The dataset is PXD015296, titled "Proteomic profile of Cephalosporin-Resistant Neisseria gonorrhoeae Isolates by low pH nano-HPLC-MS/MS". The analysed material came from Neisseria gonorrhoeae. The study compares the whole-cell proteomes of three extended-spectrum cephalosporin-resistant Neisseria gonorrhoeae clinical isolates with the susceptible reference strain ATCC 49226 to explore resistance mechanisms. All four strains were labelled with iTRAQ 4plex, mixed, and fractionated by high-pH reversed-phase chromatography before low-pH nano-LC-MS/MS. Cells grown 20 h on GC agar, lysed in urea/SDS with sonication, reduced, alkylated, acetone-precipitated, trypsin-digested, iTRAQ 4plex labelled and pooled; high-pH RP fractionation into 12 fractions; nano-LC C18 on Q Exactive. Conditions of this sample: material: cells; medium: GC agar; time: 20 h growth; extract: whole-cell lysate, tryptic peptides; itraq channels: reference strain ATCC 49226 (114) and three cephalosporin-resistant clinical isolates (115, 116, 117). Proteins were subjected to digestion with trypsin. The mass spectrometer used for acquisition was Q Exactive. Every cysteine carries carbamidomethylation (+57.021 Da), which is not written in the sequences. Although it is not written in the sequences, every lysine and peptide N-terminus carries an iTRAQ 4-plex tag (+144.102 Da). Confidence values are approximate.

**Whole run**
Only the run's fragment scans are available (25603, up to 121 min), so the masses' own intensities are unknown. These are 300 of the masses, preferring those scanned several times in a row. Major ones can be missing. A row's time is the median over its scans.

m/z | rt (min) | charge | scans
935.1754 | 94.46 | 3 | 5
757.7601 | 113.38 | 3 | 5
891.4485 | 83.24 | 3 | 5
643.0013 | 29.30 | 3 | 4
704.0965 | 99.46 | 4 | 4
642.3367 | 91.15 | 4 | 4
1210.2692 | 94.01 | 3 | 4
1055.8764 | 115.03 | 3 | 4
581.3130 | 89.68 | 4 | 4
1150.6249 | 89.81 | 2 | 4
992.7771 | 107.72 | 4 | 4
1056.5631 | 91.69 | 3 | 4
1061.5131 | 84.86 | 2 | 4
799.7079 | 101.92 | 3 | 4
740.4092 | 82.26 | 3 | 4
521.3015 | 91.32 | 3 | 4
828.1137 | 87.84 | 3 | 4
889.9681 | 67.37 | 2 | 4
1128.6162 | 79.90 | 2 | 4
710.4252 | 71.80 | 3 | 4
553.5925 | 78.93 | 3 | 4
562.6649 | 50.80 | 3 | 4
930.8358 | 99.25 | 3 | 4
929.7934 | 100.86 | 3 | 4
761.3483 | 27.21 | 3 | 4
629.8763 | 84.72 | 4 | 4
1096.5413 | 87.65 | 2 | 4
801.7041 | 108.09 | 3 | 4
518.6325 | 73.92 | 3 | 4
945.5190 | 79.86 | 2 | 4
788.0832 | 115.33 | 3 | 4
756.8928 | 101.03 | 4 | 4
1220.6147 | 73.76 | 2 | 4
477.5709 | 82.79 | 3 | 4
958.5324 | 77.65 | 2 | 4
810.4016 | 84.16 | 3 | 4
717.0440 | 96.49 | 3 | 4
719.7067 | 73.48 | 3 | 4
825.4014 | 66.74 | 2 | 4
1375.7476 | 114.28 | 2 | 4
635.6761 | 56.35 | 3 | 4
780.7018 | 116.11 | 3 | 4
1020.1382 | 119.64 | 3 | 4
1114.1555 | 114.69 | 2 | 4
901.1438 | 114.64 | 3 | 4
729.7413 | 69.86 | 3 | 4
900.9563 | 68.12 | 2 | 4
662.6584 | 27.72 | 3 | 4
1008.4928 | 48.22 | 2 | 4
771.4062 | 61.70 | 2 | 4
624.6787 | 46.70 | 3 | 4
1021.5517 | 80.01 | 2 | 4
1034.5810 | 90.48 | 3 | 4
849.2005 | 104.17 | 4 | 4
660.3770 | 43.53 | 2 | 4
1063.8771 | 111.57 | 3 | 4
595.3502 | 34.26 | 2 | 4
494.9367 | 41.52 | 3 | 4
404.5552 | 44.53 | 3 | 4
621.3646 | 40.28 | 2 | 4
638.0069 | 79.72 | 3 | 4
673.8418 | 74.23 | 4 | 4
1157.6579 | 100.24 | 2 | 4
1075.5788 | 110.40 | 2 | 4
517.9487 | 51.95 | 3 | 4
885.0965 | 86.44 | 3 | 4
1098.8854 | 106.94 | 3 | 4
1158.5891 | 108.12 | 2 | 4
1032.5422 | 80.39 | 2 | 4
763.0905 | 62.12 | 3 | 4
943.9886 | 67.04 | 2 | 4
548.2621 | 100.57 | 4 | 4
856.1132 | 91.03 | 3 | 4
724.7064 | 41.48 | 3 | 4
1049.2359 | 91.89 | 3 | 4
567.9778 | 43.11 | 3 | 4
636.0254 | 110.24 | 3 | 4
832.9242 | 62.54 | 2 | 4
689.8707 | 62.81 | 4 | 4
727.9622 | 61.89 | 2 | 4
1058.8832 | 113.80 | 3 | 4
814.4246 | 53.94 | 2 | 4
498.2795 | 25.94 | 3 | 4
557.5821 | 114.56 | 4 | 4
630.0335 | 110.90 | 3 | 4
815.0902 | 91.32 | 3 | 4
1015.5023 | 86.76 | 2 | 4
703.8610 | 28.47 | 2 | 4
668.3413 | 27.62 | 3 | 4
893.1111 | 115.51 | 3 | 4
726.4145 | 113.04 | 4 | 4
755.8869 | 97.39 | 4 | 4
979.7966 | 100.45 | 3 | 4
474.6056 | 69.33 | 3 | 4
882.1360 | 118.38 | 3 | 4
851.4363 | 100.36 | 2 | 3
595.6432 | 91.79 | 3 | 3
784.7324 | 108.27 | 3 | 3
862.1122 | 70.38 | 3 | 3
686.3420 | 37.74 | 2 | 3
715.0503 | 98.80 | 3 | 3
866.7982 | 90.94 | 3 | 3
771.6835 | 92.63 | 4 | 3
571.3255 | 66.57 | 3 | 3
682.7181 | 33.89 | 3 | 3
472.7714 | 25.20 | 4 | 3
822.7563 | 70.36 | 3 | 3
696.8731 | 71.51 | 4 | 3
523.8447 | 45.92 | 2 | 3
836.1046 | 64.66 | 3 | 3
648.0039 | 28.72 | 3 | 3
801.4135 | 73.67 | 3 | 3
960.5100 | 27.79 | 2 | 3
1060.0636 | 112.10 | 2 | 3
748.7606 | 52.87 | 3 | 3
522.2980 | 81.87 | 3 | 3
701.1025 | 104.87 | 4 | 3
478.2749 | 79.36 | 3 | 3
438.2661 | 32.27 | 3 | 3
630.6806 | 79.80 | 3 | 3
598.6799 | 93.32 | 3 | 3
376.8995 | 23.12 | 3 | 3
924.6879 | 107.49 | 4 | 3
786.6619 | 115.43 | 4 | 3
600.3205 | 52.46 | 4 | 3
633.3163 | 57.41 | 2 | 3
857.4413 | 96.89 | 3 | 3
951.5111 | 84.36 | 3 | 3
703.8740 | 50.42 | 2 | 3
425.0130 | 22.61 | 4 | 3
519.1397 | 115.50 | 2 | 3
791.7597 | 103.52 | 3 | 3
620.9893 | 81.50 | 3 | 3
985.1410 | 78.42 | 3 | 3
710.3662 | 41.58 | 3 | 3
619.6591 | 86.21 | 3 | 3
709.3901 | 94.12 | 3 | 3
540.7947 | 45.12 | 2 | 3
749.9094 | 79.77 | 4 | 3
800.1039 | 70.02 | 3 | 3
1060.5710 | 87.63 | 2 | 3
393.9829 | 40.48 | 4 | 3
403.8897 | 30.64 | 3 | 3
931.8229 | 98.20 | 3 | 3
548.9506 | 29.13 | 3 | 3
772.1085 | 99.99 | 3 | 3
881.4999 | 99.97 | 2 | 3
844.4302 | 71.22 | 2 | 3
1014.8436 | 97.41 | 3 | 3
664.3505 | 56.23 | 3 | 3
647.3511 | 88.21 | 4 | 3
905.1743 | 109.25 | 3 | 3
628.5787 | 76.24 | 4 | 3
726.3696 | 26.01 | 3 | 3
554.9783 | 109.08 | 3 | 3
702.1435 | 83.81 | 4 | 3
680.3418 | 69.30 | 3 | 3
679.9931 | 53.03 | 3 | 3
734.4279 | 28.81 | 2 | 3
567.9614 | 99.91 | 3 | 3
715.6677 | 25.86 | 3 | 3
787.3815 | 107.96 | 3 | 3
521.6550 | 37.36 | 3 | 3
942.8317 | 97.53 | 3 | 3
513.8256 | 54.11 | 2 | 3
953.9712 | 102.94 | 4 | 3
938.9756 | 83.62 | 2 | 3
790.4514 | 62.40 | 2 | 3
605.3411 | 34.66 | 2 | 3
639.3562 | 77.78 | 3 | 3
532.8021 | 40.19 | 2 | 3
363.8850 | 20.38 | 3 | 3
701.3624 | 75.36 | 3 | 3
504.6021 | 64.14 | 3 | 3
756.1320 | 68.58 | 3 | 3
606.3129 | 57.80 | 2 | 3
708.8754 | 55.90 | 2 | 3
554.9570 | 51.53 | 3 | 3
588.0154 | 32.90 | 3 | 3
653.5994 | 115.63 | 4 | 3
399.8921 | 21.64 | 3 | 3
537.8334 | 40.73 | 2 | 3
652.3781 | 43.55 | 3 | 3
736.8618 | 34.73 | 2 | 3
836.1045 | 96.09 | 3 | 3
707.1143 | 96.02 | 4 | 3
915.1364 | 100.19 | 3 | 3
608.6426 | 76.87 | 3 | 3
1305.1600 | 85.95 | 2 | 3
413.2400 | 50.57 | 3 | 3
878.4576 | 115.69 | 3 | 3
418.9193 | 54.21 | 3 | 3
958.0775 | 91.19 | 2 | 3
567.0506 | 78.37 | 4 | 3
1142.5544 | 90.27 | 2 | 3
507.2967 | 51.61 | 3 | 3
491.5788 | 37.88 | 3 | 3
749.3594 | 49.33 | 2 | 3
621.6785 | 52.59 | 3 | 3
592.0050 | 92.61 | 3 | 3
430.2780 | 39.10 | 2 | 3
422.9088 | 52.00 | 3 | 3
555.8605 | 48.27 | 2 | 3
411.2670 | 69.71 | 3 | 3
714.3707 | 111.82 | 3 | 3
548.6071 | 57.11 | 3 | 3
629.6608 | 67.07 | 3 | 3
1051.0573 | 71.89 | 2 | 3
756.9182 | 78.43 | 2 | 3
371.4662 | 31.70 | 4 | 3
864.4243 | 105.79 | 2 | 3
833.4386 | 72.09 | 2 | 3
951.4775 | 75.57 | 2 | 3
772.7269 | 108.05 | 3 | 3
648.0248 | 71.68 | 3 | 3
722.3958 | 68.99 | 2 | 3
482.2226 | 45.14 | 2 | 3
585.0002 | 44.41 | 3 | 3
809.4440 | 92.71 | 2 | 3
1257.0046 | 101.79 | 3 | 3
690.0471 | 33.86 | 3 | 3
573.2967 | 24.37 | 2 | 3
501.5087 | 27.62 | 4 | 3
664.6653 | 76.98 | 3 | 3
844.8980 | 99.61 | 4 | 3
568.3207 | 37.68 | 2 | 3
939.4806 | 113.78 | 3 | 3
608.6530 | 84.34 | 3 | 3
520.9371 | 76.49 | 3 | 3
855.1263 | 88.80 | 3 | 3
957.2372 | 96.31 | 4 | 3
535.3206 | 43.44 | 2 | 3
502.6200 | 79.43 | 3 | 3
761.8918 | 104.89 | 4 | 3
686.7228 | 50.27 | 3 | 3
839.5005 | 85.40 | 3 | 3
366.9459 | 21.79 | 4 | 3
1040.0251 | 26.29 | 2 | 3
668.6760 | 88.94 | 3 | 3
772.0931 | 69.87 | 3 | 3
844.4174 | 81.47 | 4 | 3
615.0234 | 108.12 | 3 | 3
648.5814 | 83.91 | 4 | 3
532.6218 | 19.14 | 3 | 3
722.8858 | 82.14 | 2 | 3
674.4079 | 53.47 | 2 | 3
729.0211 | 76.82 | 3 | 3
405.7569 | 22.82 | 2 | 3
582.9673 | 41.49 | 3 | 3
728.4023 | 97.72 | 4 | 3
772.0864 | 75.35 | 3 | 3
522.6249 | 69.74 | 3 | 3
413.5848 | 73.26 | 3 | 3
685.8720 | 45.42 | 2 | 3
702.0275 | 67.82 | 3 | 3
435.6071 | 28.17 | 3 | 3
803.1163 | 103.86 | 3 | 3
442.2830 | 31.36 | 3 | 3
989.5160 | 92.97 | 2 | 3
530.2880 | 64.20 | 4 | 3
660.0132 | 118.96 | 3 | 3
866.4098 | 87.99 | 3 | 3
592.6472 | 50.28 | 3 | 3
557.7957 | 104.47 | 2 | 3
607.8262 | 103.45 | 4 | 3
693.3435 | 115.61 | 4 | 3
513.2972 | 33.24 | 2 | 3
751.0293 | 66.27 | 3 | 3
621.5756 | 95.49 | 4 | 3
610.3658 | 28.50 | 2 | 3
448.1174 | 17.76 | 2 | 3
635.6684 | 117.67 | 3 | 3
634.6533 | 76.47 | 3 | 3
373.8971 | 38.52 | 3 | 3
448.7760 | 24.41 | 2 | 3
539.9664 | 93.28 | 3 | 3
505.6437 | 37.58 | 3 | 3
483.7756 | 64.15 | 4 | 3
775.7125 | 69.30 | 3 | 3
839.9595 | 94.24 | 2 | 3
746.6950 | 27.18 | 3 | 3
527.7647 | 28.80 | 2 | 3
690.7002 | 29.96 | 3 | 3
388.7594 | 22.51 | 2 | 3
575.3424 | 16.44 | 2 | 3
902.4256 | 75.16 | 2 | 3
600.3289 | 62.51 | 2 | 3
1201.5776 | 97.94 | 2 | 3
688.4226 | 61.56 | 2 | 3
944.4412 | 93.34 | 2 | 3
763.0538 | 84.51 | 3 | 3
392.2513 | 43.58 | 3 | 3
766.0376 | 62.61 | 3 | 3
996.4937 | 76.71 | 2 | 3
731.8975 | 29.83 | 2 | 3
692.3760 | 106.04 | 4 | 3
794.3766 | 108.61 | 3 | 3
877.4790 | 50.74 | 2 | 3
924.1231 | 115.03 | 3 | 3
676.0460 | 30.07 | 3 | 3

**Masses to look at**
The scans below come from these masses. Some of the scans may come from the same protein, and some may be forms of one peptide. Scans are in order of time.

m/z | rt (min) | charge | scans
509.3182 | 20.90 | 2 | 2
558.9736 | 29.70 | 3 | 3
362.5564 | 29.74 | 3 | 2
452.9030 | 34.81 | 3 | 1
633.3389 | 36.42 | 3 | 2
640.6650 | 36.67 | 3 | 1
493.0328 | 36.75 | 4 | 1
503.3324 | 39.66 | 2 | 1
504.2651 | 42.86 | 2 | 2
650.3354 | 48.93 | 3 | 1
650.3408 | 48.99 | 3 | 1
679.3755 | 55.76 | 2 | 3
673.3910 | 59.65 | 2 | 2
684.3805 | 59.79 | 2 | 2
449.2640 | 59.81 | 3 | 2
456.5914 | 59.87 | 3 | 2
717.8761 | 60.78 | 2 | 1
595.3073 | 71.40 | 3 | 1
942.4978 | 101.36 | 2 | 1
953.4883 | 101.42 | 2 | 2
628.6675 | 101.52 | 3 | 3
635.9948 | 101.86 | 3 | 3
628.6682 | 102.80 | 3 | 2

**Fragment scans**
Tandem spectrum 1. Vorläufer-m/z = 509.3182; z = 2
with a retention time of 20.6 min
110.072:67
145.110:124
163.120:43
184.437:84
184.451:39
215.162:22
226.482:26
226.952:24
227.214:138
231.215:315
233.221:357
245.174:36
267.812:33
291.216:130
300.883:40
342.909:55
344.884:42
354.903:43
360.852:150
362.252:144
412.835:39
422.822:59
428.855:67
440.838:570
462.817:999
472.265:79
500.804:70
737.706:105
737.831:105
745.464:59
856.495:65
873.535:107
Peaks accounted for:
291.22  y1
362.25  y2
745.46  y6
472.27  b3
245.17  a1
500.80  precursor-NH3²⁺
145.11  cleaved tag
Candidate: QAQLAAK
Probability: 0.60

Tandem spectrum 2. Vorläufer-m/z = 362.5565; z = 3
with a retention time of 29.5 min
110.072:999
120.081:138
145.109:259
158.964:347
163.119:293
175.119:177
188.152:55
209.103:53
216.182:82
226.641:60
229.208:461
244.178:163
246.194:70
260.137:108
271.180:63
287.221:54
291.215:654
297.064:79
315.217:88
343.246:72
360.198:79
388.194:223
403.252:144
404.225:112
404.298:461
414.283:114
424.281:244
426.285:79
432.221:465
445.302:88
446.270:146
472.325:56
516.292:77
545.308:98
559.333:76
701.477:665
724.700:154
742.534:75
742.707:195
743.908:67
Peaks accounted for:
291.22  y1
404.30  y2
271.18  y3²⁺
260.14  b1
432.22  b3
545.31  b4
404.23  a3
110.07  imm(H)
145.11  cleaved tag
Candidate: DTALHLK
Probability: 0.98

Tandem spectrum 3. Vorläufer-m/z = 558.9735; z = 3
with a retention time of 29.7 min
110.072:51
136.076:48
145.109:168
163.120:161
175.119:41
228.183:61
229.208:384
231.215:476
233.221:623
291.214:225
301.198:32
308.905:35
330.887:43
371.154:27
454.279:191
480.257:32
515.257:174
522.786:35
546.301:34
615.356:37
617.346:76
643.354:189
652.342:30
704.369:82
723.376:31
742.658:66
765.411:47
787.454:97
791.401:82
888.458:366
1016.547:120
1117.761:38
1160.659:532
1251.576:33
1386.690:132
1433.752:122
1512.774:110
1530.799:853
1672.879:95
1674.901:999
Peaks accounted for: no ion series assigned
Candidate: no reliable match

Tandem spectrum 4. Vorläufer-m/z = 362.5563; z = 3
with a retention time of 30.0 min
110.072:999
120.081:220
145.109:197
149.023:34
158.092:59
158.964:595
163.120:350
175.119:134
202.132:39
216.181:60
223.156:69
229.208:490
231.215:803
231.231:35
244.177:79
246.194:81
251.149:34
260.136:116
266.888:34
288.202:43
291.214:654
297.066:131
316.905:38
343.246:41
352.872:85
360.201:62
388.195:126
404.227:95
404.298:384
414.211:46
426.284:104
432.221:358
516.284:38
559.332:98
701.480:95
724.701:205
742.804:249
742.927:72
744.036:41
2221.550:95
Same precursor as scan 2. The peaks in common include scan 2's b1, b3, y1 and y2.
Peaks accounted for:
291.21  y1
404.30  y2
260.14  b1
432.22  b3
414.21  b3-H2O
404.23  a3
110.07  imm(H)
145.11  cleaved tag
Candidate: DTALHLK
Probability: 0.95

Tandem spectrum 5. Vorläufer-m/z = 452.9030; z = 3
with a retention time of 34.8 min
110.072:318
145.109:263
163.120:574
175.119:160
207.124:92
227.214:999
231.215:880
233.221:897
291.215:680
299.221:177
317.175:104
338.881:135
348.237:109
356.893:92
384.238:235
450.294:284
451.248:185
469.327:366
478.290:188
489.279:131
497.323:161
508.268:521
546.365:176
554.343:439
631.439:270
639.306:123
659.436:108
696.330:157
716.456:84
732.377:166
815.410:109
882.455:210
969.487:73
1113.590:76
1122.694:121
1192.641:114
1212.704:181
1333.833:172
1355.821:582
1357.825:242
Peaks accounted for:
175.12  y1
489.28  y4
732.38  y6
478.29  b3
815.41  y7-CH4SO
450.29  a3
110.07  imm(H)
145.11  cleaved tag
Candidate: VPHM[+15.9949]GWNTVR
Probability: 0.60

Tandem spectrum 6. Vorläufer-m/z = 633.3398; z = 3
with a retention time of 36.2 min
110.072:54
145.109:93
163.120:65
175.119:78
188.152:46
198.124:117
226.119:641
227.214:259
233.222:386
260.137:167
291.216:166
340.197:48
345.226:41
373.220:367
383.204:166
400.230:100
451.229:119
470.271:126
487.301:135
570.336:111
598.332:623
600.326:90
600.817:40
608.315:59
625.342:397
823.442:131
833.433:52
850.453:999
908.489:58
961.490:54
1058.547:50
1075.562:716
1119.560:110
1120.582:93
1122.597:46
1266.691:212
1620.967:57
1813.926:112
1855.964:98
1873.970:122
Peaks accounted for:
175.12  y1
400.23  y3
625.34  y5
850.45  y7
1075.56  y9
260.14  b1
373.22  b2
470.27  b3
598.33  b4
823.44  b6
383.20  y3-NH3
608.32  y5-NH3
833.43  y7-NH3
961.49  y8-NH3
1058.55  y9-NH3
345.23  a2
570.34  a4
198.12  internal PQ-CO
226.12  internal PQ
451.23  internal PQPQ
145.11  cleaved tag
Candidate: DLPQPQPQPQPQPQR
Probability: 0.99

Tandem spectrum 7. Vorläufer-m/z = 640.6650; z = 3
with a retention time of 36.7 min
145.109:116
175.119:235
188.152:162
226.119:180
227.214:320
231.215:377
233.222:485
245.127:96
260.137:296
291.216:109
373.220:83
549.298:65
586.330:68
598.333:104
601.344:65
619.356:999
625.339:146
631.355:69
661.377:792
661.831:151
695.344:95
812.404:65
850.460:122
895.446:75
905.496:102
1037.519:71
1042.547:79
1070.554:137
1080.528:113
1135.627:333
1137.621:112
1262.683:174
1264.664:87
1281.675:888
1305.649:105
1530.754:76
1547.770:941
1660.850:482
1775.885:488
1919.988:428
Peaks accounted for: no ion series assigned
Candidate: unidentified

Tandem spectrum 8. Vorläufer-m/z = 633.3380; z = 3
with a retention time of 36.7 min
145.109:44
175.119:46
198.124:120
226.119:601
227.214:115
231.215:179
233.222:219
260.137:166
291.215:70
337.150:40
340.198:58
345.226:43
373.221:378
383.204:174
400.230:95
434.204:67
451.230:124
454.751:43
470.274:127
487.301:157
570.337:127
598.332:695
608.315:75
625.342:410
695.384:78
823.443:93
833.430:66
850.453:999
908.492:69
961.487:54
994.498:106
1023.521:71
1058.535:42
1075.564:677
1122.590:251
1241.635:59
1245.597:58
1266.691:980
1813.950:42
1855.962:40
Same precursor as scan 6. The peaks in common include scan 6's b3, b4, b6, y1, y3, y5, y7 and y9.
Peaks accounted for:
175.12  y1
400.23  y3
625.34  y5
850.45  y7
1075.56  y9
260.14  b1
373.22  b2
470.27  b3
598.33  b4
695.38  b5
823.44  b6
383.20  y3-NH3
608.32  y5-NH3
833.43  y7-NH3
961.49  y8-NH3
1058.54  y9-NH3
345.23  a2
570.34  a4
198.12  internal PQ-CO
226.12  internal PQ
451.23  internal PQPQ
145.11  cleaved tag
Candidate: DLPQPQPQPQPQPQR
Probability: 0.99

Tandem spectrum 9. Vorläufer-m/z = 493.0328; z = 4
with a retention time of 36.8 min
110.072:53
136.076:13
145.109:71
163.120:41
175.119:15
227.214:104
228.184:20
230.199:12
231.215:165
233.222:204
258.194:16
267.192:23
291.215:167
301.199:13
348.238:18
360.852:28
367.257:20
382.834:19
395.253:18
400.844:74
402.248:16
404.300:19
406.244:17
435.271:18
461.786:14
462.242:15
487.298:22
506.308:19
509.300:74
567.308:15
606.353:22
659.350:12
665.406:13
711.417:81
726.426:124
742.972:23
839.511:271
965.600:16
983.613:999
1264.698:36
Peaks accounted for:
291.22  y1
406.24  y2
1264.70  y8
258.19  b1
395.25  b2
509.30  b3
606.35  b4
230.20  a1
367.26  a2
110.07  imm(H)
145.11  cleaved tag
Candidate: LHNPVKEQELSDK
Probability: 0.90

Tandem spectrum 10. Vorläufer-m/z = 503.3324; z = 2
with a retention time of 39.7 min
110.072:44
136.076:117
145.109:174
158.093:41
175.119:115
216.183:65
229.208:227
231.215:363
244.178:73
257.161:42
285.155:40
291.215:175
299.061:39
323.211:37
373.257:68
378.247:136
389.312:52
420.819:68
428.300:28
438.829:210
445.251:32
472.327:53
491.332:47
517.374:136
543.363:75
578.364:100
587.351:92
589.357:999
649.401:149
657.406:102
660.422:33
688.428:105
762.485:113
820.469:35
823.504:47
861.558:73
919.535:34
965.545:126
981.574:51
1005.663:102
Peaks accounted for:
291.22  y1
378.25  y2
491.33  y3
578.36  y4
649.40  y5
762.49  y6
244.18  b1
428.30  b3
216.18  a1
145.11  cleaved tag
Candidate: VIASLSK
Probability: 0.99
Apparently also in the isolation window: KGDVYNAVVVR [z=3] - y1 175.12, y3 373.26, y4 472.33, y5 543.36, b3 589.36, y6 657.41, b4 688.43, y7 820.47, y8 919.54

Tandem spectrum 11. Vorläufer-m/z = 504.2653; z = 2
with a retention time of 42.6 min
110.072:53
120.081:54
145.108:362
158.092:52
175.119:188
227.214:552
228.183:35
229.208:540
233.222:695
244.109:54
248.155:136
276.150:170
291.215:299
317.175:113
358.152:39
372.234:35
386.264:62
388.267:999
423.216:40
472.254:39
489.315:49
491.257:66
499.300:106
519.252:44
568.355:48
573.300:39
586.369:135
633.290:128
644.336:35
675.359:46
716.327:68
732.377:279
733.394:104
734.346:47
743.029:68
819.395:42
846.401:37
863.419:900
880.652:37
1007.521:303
Peaks accounted for:
175.12  y1
675.36  y5
732.38  y6
276.15  b1
519.25  b3
633.29  b4
734.35  b5
158.09  y1-NH3
472.25  y4-NH3
716.33  b5-H2O
248.16  a1
491.26  a3
1007.52  precursor
145.11  cleaved tag
Candidate: MGWNTVR
Probability: 0.99

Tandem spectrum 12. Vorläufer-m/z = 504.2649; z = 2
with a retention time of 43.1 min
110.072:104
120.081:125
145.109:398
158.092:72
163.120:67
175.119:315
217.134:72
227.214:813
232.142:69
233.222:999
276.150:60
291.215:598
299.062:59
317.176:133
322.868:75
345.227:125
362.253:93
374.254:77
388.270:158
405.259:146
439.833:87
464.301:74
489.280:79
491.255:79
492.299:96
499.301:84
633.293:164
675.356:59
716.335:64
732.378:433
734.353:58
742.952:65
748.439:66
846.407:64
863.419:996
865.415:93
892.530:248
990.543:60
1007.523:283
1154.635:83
Same precursor as scan 11. Recurring here: that scan's b1, b4, b5, y1, y5 and y6.
Peaks accounted for:
175.12  y1
489.28  y4
675.36  y5
732.38  y6
276.15  b1
633.29  b4
734.35  b5
158.09  y1-NH3
716.34  b5-H2O
491.26  a3
1007.52  precursor
145.11  cleaved tag
Candidate: MGWNTVR
Probability: 0.99

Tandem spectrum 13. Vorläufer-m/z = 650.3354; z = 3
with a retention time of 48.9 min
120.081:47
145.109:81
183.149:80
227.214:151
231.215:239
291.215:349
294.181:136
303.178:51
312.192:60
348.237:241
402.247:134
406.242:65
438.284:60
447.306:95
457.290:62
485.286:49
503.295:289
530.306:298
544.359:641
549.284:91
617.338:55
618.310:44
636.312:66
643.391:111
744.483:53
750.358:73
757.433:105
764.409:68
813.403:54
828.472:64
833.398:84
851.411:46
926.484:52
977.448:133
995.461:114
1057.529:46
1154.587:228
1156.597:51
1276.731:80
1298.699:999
Peaks accounted for:
291.22  y1
406.24  y2
503.30  y3
617.34  y4
764.41  y5
303.18  b2
402.25  b3
530.31  b4
643.39  b5
757.43  b6
828.47  b7
485.29  y3-H2O
120.08  imm(F)
145.11  cleaved tag
Candidate: GTVQLNADNQFNPDK
Probability: 0.99
Apparently also in the isolation window: GM[+15.9949]TVSNTGSPITVPVGK [z=3] - y2 348.24, y3 447.31, y4 544.36, b4 549.28, b5 636.31, b6 750.36, b7 851.41, b9 995.46

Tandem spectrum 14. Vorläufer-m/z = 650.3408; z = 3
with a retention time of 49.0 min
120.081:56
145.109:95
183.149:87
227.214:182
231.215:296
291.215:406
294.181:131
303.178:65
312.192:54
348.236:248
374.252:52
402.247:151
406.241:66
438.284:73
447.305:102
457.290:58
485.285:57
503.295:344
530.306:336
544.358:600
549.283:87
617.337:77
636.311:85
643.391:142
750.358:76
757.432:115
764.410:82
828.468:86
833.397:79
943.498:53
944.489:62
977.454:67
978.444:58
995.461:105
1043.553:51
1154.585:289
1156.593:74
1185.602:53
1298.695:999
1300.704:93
The same precursor as scan 13 and at about the same time. The peaks in common include scan 13's b5, b6, b7, y1, y2, y3, y4 and y5.
Peaks accounted for:
291.22  y1
406.24  y2
503.30  y3
617.34  y4
764.41  y5
303.18  b2
402.25  b3
530.31  b4
643.39  b5
757.43  b6
828.47  b7
943.50  b8
1185.60  b10
485.29  y3-H2O
374.25  a3
120.08  imm(F)
145.11  cleaved tag
Candidate: GTVQLNADNQFNPDK
Probability: 0.90
Apparently also in the isolation window: GM[+15.9949]TVSNTGSPITVPVGK [z=3] - y2 348.24, y3 447.31, y4 544.36, b4 549.28, b5 636.31, b6 750.36, b9 995.46

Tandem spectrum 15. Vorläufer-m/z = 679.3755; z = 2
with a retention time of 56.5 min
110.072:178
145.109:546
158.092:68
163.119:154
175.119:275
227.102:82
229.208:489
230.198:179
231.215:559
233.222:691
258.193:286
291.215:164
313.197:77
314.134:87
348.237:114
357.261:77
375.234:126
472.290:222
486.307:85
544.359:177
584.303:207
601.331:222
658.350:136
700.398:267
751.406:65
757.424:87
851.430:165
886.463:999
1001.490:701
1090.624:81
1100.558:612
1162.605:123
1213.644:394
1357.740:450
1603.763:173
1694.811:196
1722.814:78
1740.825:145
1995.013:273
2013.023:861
Peaks accounted for: no ion series assigned
Candidate: none found

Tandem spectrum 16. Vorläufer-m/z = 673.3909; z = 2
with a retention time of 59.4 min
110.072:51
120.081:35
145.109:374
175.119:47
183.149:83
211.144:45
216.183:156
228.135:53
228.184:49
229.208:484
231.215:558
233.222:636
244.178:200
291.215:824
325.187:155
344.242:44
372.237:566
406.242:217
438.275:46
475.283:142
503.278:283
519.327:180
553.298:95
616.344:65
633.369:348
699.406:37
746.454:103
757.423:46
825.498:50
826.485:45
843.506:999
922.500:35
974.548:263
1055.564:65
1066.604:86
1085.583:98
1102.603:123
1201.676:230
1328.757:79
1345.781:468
Peaks accounted for:
291.22  y1
406.24  y2
519.33  y3
633.37  y4
746.45  y5
843.51  y6
974.55  y7
1102.60  y8
244.18  b1
372.24  b2
503.28  b3
1055.56  b8
616.34  y4-NH3
825.50  y6-H2O
826.49  y6-NH3
1085.58  y8-NH3
216.18  a1
344.24  a2
475.28  a3
1345.78  precursor
183.15  internal PI-CO
211.14  internal PI
228.14  internal IN
325.19  internal PIN
438.28  internal PINL
553.30  internal PINLD
145.11  cleaved tag
Candidate: VQMPINLDK
Probability: 0.99

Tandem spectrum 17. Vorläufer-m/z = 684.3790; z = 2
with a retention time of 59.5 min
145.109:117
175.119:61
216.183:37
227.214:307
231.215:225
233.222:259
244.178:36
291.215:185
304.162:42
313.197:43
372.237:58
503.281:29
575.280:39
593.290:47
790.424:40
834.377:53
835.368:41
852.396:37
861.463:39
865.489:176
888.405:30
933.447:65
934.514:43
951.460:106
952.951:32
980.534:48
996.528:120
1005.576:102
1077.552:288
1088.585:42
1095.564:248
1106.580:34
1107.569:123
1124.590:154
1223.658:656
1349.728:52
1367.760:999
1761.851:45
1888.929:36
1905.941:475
Against scan 16, this peptide measures about 21.98 Da heavier. The peaks in common include scan 16's b1, b2, b3 and y1. Moved by the same mass: that scan's b8 to 1077.55, y6 to 865.49, y7 to 996.53, y8 to 1124.59.
Peaks accounted for:
291.22  y1
865.49  y6
996.53  y7
1124.59  y8
244.18  b1
372.24  b2
503.28  b3
1077.55  b8
1106.58  y8-H2O
1107.57  y8-NH3
216.18  a1
1367.76  precursor
575.28  internal PINLD[+21.9819]
145.11  cleaved tag
Candidate: VQMPINLDK with a sodium ion in place of a proton (+21.982 Da) (unlocalised)
Probability: 0.90

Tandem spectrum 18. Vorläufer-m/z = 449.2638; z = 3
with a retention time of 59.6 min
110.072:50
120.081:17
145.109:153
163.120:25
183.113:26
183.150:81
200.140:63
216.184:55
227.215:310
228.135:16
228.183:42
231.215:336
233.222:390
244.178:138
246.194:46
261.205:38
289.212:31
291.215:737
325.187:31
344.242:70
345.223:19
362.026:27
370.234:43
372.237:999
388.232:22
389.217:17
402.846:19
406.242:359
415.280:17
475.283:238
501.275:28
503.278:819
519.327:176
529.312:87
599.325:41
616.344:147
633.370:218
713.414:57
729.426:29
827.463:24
Same neutral mass as scan 16, in a different charge state and at about the same time. Recurring here: that scan's b1, b2, b3, y1, y2, y3 and y4.
Peaks accounted for:
291.22  y1
406.24  y2
519.33  y3
633.37  y4
244.18  b1
372.24  b2
503.28  b3
713.41  b5
827.46  b6
388.23  y2-H2O
389.22  y2-NH3
616.34  y4-NH3
729.43  y5-NH3
216.18  a1
344.24  a2
475.28  a3
200.14  internal IN-CO
228.14  internal IN
325.19  internal PIN
145.11  cleaved tag
Candidate: VQMPINLDK
Probability: 0.99

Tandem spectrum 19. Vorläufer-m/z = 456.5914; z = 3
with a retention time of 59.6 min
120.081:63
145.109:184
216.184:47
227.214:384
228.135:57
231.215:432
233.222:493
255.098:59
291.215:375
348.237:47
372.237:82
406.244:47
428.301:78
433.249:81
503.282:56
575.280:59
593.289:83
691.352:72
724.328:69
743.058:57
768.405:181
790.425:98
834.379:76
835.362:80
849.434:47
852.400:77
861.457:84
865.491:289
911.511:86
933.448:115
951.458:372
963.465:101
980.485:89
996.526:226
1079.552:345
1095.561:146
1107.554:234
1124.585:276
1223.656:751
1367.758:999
Same neutral mass and time as scan 17, whose b2, b3, y6, y7 and y8 recur. So it is probably the same peptide, although on its own this scan gives no match.
Peaks accounted for: no ion series assigned
Candidate: no peptide assigned

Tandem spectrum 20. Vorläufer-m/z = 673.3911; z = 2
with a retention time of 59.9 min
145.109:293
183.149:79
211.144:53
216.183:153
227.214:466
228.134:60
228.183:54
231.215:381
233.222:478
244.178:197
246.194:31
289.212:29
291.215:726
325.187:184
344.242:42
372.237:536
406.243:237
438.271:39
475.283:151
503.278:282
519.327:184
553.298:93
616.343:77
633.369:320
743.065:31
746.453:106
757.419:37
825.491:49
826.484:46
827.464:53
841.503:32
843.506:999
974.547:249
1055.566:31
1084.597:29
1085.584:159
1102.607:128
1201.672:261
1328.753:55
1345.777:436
Same precursor as scan 16. The peaks in common include scan 16's y1, y2, y3, y4, y5, y6, y7 and y8.
Peaks accounted for:
291.22  y1
406.24  y2
519.33  y3
633.37  y4
746.45  y5
843.51  y6
974.55  y7
1102.61  y8
244.18  b1
372.24  b2
503.28  b3
827.46  b6
1055.57  b8
616.34  y4-NH3
825.49  y6-H2O
826.48  y6-NH3
1084.60  y8-H2O
1085.58  y8-NH3
216.18  a1
344.24  a2
475.28  a3
1345.78  precursor
183.15  internal PI-CO
211.14  internal PI
228.13  internal IN
325.19  internal PIN
438.27  internal PINL
553.30  internal PINLD
145.11  cleaved tag
Candidate: VQMPINLDK
Probability: 0.99

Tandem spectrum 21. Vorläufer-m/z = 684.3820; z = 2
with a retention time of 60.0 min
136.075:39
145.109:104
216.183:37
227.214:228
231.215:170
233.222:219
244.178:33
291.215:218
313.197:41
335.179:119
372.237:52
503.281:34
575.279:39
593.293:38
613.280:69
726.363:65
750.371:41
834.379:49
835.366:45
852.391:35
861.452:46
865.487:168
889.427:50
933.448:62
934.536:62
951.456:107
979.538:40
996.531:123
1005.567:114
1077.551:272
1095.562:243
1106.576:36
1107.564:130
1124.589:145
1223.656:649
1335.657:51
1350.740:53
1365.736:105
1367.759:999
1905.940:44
Same precursor as scan 17. Shared peaks include scan 17's b1, b2, b3, b8, y1, y6, y7 and y8.
Peaks accounted for:
291.22  y1
865.49  y6
996.53  y7
1124.59  y8
244.18  b1
372.24  b2
503.28  b3
1077.55  b8
1106.58  y8-H2O
1107.56  y8-NH3
216.18  a1
1367.76  precursor
575.28  internal PINLD[+21.9819]
145.11  cleaved tag
Candidate: VQMPINLDK plus a sodium ion in place of a proton (+21.982 Da), site not determined
Probability: 0.90

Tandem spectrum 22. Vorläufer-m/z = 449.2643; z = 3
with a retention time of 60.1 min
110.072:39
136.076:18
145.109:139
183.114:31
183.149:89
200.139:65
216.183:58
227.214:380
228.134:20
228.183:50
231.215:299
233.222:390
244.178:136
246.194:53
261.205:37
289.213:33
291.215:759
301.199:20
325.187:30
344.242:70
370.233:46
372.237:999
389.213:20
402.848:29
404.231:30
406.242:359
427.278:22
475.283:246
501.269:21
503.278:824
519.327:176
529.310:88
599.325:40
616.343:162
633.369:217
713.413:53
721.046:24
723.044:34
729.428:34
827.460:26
The same precursor as scan 18. Recurring here: that scan's b2, b3, b5, b6, y1, y2, y3 and y4.
Peaks accounted for:
291.22  y1
406.24  y2
519.33  y3
633.37  y4
244.18  b1
372.24  b2
503.28  b3
713.41  b5
827.46  b6
389.21  y2-NH3
616.34  y4-NH3
729.43  y5-NH3
216.18  a1
344.24  a2
475.28  a3
200.14  internal IN-CO
228.13  internal IN
325.19  internal PIN
145.11  cleaved tag
Candidate: VQMPINLDK
Probability: 0.99

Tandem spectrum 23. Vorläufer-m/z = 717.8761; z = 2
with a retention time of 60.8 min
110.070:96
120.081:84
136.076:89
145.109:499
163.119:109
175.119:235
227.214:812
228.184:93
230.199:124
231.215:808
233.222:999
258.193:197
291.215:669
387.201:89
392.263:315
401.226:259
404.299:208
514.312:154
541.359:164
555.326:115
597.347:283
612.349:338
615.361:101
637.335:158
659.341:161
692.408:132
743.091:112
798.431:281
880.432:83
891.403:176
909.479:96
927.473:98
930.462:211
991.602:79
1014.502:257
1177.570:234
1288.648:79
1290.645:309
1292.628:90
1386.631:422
Peaks accounted for:
291.22  y1
392.26  y2
555.33  y3
612.35  y4
798.43  y5
927.47  y6
1014.50  y7
1177.57  y8
258.19  b1
637.34  b4
880.43  b6
230.20  a1
136.08  imm(Y)
145.11  cleaved tag
Candidate: LYSEWGYTK
Probability: 0.99

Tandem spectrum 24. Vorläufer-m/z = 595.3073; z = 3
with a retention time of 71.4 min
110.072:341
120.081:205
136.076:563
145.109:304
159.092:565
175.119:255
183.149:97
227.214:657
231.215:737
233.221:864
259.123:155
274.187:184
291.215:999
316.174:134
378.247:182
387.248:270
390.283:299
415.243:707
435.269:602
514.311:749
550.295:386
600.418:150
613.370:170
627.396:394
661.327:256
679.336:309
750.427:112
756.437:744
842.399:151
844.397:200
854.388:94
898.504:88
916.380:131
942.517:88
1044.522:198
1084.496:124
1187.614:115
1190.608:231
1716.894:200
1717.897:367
Peaks accounted for:
291.22  y1
378.25  y2
435.27  y3
550.30  y4
679.34  y5
842.40  y6
316.17  b2
415.24  b3
514.31  b4
627.40  b5
756.44  b6
942.52  b7
274.19  y1-NH3
661.33  y5-H2O
387.25  a3
136.08  imm(Y)
159.09  imm(W)
145.11  cleaved tag
Candidate: NGVVLEWYEDGSK
Probability: 0.99

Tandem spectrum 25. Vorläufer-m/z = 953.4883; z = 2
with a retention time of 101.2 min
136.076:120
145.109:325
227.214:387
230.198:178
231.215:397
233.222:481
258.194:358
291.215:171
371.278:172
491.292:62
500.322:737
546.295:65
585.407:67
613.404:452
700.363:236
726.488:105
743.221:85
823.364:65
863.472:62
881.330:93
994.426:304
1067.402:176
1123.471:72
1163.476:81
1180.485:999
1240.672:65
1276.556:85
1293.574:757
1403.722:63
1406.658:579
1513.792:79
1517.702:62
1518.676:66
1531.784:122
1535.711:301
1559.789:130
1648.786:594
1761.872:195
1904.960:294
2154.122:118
Peaks accounted for: no ion series assigned
Candidate: no confident match

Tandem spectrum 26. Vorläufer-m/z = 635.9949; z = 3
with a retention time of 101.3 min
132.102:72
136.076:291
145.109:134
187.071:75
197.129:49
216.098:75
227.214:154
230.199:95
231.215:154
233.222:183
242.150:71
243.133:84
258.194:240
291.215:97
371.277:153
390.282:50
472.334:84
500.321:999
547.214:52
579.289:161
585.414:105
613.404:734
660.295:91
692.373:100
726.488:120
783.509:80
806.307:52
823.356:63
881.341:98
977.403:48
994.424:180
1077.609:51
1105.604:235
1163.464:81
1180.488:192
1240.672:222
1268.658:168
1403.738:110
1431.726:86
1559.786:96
Peaks accounted for:
132.10  y1
1180.49  y10
258.19  b1
371.28  b2
500.32  b3
613.40  b4
726.49  b5
783.51  b6
1105.60  b9
1268.66  b10
1431.73  b11
1559.79  b12
242.15  y2-H2O
243.13  y2-NH3
1163.46  y10-NH3
230.20  a1
585.41  a4
1077.61  a9
1240.67  a10
1403.74  a11
216.10  internal QS
136.08  imm(Y)
145.11  cleaved tag
Candidate: LIELIGEGNYYQSQL plus a sodium ion in place of a proton (+21.982 Da), site not determined
Probability: 0.90

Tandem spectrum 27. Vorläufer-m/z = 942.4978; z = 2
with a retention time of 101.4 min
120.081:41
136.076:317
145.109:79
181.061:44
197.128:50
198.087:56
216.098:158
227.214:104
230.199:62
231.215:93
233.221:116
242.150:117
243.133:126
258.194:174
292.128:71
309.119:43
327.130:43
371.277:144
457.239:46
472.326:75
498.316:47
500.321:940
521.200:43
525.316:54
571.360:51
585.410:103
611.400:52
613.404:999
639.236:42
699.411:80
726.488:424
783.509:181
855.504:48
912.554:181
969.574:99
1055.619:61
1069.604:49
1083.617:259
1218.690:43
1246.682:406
Against scan 26, the neutral mass is about 21.98 Da lighter. Shared peaks include that scan's b1, b2, b3, b4, b5 and b6. Shifted by that mass: scan 26's b9 to 1083.62, b10 to 1246.68.
Peaks accounted for:
258.19  b1
371.28  b2
500.32  b3
613.40  b4
726.49  b5
783.51  b6
912.55  b7
969.57  b8
1083.62  b9
1246.68  b10
242.15  y2-H2O
243.13  y2-NH3
457.24  y4-H2O
230.20  a1
472.33  a3
585.41  a4
1055.62  a9
1218.69  a10
198.09  internal QS-H2O
216.10  internal QS
292.13  internal YQ
136.08  imm(Y)
145.11  cleaved tag
Candidate: LIELIGEGNYYQSQL
Probability: 0.99
Apparently also in the isolation window: LLAEQVGVDFFPSDTNQKPVEIATAAVDYAK [z=4] - y3 525.32, b4 571.36, b5 699.41, b7 855.50, b9 1069.60

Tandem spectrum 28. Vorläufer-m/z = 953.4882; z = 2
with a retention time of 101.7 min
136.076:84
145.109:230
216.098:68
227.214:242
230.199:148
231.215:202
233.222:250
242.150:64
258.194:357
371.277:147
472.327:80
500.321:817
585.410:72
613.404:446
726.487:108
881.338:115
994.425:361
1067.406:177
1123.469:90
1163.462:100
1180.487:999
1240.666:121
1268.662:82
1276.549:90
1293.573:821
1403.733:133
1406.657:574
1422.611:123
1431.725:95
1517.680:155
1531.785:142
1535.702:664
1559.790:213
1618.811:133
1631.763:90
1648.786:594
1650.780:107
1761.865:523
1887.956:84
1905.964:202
The same neutral mass as scan 26, in a different charge state and at about the same time. Recurring here: scan 26's b2, b3, b4, b5, b10, b11, b12 and y10.
Peaks accounted for:
1123.47  y9
1180.49  y10
1293.57  y11
1406.66  y12
1535.70  y13
1648.79  y14
258.19  b1
371.28  b2
500.32  b3
613.40  b4
726.49  b5
1268.66  b10
1431.73  b11
1559.79  b12
242.15  y2-H2O
1163.46  y10-NH3
1276.55  y11-NH3
1517.68  y13-H2O
1631.76  y14-NH3
230.20  a1
472.33  a3
585.41  a4
1240.67  a10
1403.73  a11
1531.79  a12
1905.96  precursor
216.10  internal QS
136.08  imm(Y)
145.11  cleaved tag
Candidate: LIELIGEGNYYQSQL plus a sodium ion in place of a proton (+21.982 Da), site not determined
Probability: 0.90

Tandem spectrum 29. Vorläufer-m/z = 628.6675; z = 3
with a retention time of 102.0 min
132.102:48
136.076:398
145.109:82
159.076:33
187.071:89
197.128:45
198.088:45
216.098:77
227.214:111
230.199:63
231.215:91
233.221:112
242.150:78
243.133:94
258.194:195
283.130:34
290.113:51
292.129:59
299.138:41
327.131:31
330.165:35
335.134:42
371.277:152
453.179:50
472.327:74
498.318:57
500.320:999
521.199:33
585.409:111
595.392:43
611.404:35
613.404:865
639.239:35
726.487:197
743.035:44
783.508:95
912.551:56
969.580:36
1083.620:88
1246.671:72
The same neutral mass as scan 27, at another charge. The peaks in common include scan 27's b3, b4, b5, b6, b7, b8, b9 and b10.
Peaks accounted for:
132.10  y1
258.19  b1
371.28  b2
500.32  b3
613.40  b4
726.49  b5
783.51  b6
912.55  b7
969.58  b8
1083.62  b9
1246.67  b10
242.15  y2-H2O
243.13  y2-NH3
330.17  y3-NH3
595.39  b4-H2O
230.20  a1
472.33  a3
585.41  a4
159.08  internal GE-CO
187.07  internal GE
198.09  internal QS-H2O
216.10  internal QS
292.13  internal YQ
335.13  internal GNY
136.08  imm(Y)
145.11  cleaved tag
Candidate: LIELIGEGNYYQSQL
Probability: 0.99

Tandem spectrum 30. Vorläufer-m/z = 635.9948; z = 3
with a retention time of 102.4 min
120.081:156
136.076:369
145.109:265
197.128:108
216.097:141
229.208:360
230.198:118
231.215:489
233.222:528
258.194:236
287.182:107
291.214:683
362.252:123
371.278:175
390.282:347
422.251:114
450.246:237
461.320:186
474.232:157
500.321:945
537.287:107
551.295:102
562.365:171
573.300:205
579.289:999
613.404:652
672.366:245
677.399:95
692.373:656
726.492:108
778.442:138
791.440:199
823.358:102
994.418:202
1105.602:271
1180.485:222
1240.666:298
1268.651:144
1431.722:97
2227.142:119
The same precursor as scan 26. Recurring here: that scan's b2, b3, b4, b5, b9, b10, b11 and y10.
Peaks accounted for:
1180.49  y10
258.19  b1
371.28  b2
500.32  b3
613.40  b4
726.49  b5
1105.60  b9
1268.65  b10
1431.72  b11
230.20  a1
1240.67  a10
136.08  imm(Y)
145.11  cleaved tag
Candidate: LIELIGEGNYYQSQL, carrying a sodium ion in place of a proton (+21.982 Da) at an undetermined site
Probability: 0.90

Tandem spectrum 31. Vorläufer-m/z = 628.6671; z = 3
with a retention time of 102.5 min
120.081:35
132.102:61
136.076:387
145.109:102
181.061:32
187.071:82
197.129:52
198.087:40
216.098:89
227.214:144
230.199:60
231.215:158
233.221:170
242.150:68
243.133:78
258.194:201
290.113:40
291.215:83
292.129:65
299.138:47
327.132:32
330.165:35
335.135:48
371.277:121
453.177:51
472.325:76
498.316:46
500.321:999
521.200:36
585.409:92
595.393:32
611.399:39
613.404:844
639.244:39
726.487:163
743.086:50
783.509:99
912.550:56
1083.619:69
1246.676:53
The same precursor as scan 29. Shared peaks include that scan's b3, b4, b5, b6, b7, b9, b10 and y1.
Peaks accounted for:
132.10  y1
258.19  b1
371.28  b2
500.32  b3
613.40  b4
726.49  b5
783.51  b6
912.55  b7
1083.62  b9
1246.68  b10
242.15  y2-H2O
243.13  y2-NH3
330.17  y3-NH3
595.39  b4-H2O
230.20  a1
472.33  a3
585.41  a4
187.07  internal GE
198.09  internal QS-H2O
216.10  internal QS
292.13  internal YQ
299.14  internal YY-CO
327.13  internal YY
335.14  internal GNY
136.08  imm(Y)
145.11  cleaved tag
Candidate: LIELIGEGNYYQSQL
Probability: 0.99

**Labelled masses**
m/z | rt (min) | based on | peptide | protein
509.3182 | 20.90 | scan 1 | QAQLAAK (uncertain) | Autotransporter outer membrane beta-barrel domain-containing protein (A0AAX2TSD4), if the peptide is right
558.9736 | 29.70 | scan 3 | unassigned | -
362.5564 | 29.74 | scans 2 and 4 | DTALHLK | Autotransporter outer membrane beta-barrel domain-containing protein (A0AAX2TSD4)
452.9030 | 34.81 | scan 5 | VPHM[+15.9949]GWNTVR (uncertain) | hisH, if the peptide is right
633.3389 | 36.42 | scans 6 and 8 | DLPQPQPQPQPQPQR | Autotransporter outer membrane beta-barrel domain-containing protein (A0AAX2TSD4)
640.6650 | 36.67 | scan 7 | unassigned | -
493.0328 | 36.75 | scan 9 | LHNPVKEQELSDK | Autotransporter outer membrane beta-barrel domain-containing protein (A0AAX2TSD4)
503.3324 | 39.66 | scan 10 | VIASLSK | Autotransporter outer membrane beta-barrel domain-containing protein (A0AAX2TSD4)
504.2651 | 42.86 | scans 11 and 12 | MGWNTVR | hisH
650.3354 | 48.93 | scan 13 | GTVQLNADNQFNPDK | Autotransporter outer membrane beta-barrel domain-containing protein (A0AAX2TSD4)
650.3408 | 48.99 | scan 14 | GTVQLNADNQFNPDK | Autotransporter outer membrane beta-barrel domain-containing protein (A0AAX2TSD4)
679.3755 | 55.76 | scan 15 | unassigned | -
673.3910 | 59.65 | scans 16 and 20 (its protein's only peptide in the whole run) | VQMPINLDK | Adhesin (A0A4T9UDA3) (rests on one peptide)
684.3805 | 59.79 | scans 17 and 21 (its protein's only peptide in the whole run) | VQMPINLDK + a sodium ion in place of a proton (+21.982 Da) (site open) | Adhesin (A0A4T9UDA3) (rests on one peptide)
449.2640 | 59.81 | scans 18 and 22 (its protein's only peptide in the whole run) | VQMPINLDK | Adhesin (A0A4T9UDA3) (rests on one peptide)
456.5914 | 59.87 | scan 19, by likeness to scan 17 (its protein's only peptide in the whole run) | VQMPINLDK and a sodium ion in place of a proton (+21.982 Da), position not fixed by the fragments | Adhesin (A0A4T9UDA3) (rests on one peptide)
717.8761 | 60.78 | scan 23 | LYSEWGYTK | bfrA
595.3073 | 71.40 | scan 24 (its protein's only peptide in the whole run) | NGVVLEWYEDGSK | Periplasmic protein (A0AB74EE53) (rests on one peptide)
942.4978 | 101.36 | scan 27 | LIELIGEGNYYQSQL | bfrA
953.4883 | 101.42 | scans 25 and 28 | LIELIGEGNYYQSQL + a sodium ion in place of a proton (+21.982 Da) (site open) | bfrA
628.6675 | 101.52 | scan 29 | LIELIGEGNYYQSQL | bfrA
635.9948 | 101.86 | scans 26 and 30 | LIELIGEGNYYQSQL + a sodium ion in place of a proton (+21.982 Da) (site open) | bfrA
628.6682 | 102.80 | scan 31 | LIELIGEGNYYQSQL | bfrA

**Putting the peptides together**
- Scans 2, 4, 6, 8, 9, 10, 13 and 14: 5 peptides of Autotransporter outer membrane beta-barrel domain-containing protein (E8M63_03975, A0AAX2TSD4). These scans cover residues 511-525, 747-753, 882-888, 1051-1063 and 1168-1182 of its 1468 residues. Scan 1 may belong here too.
- Scans 23, 26, 27, 28, 29, 30 and 31: 2 peptides of Bacterial ferritin (bfrA, P0A0R2). These scans cover residues 31-39 and 140-154 of its 154 residues.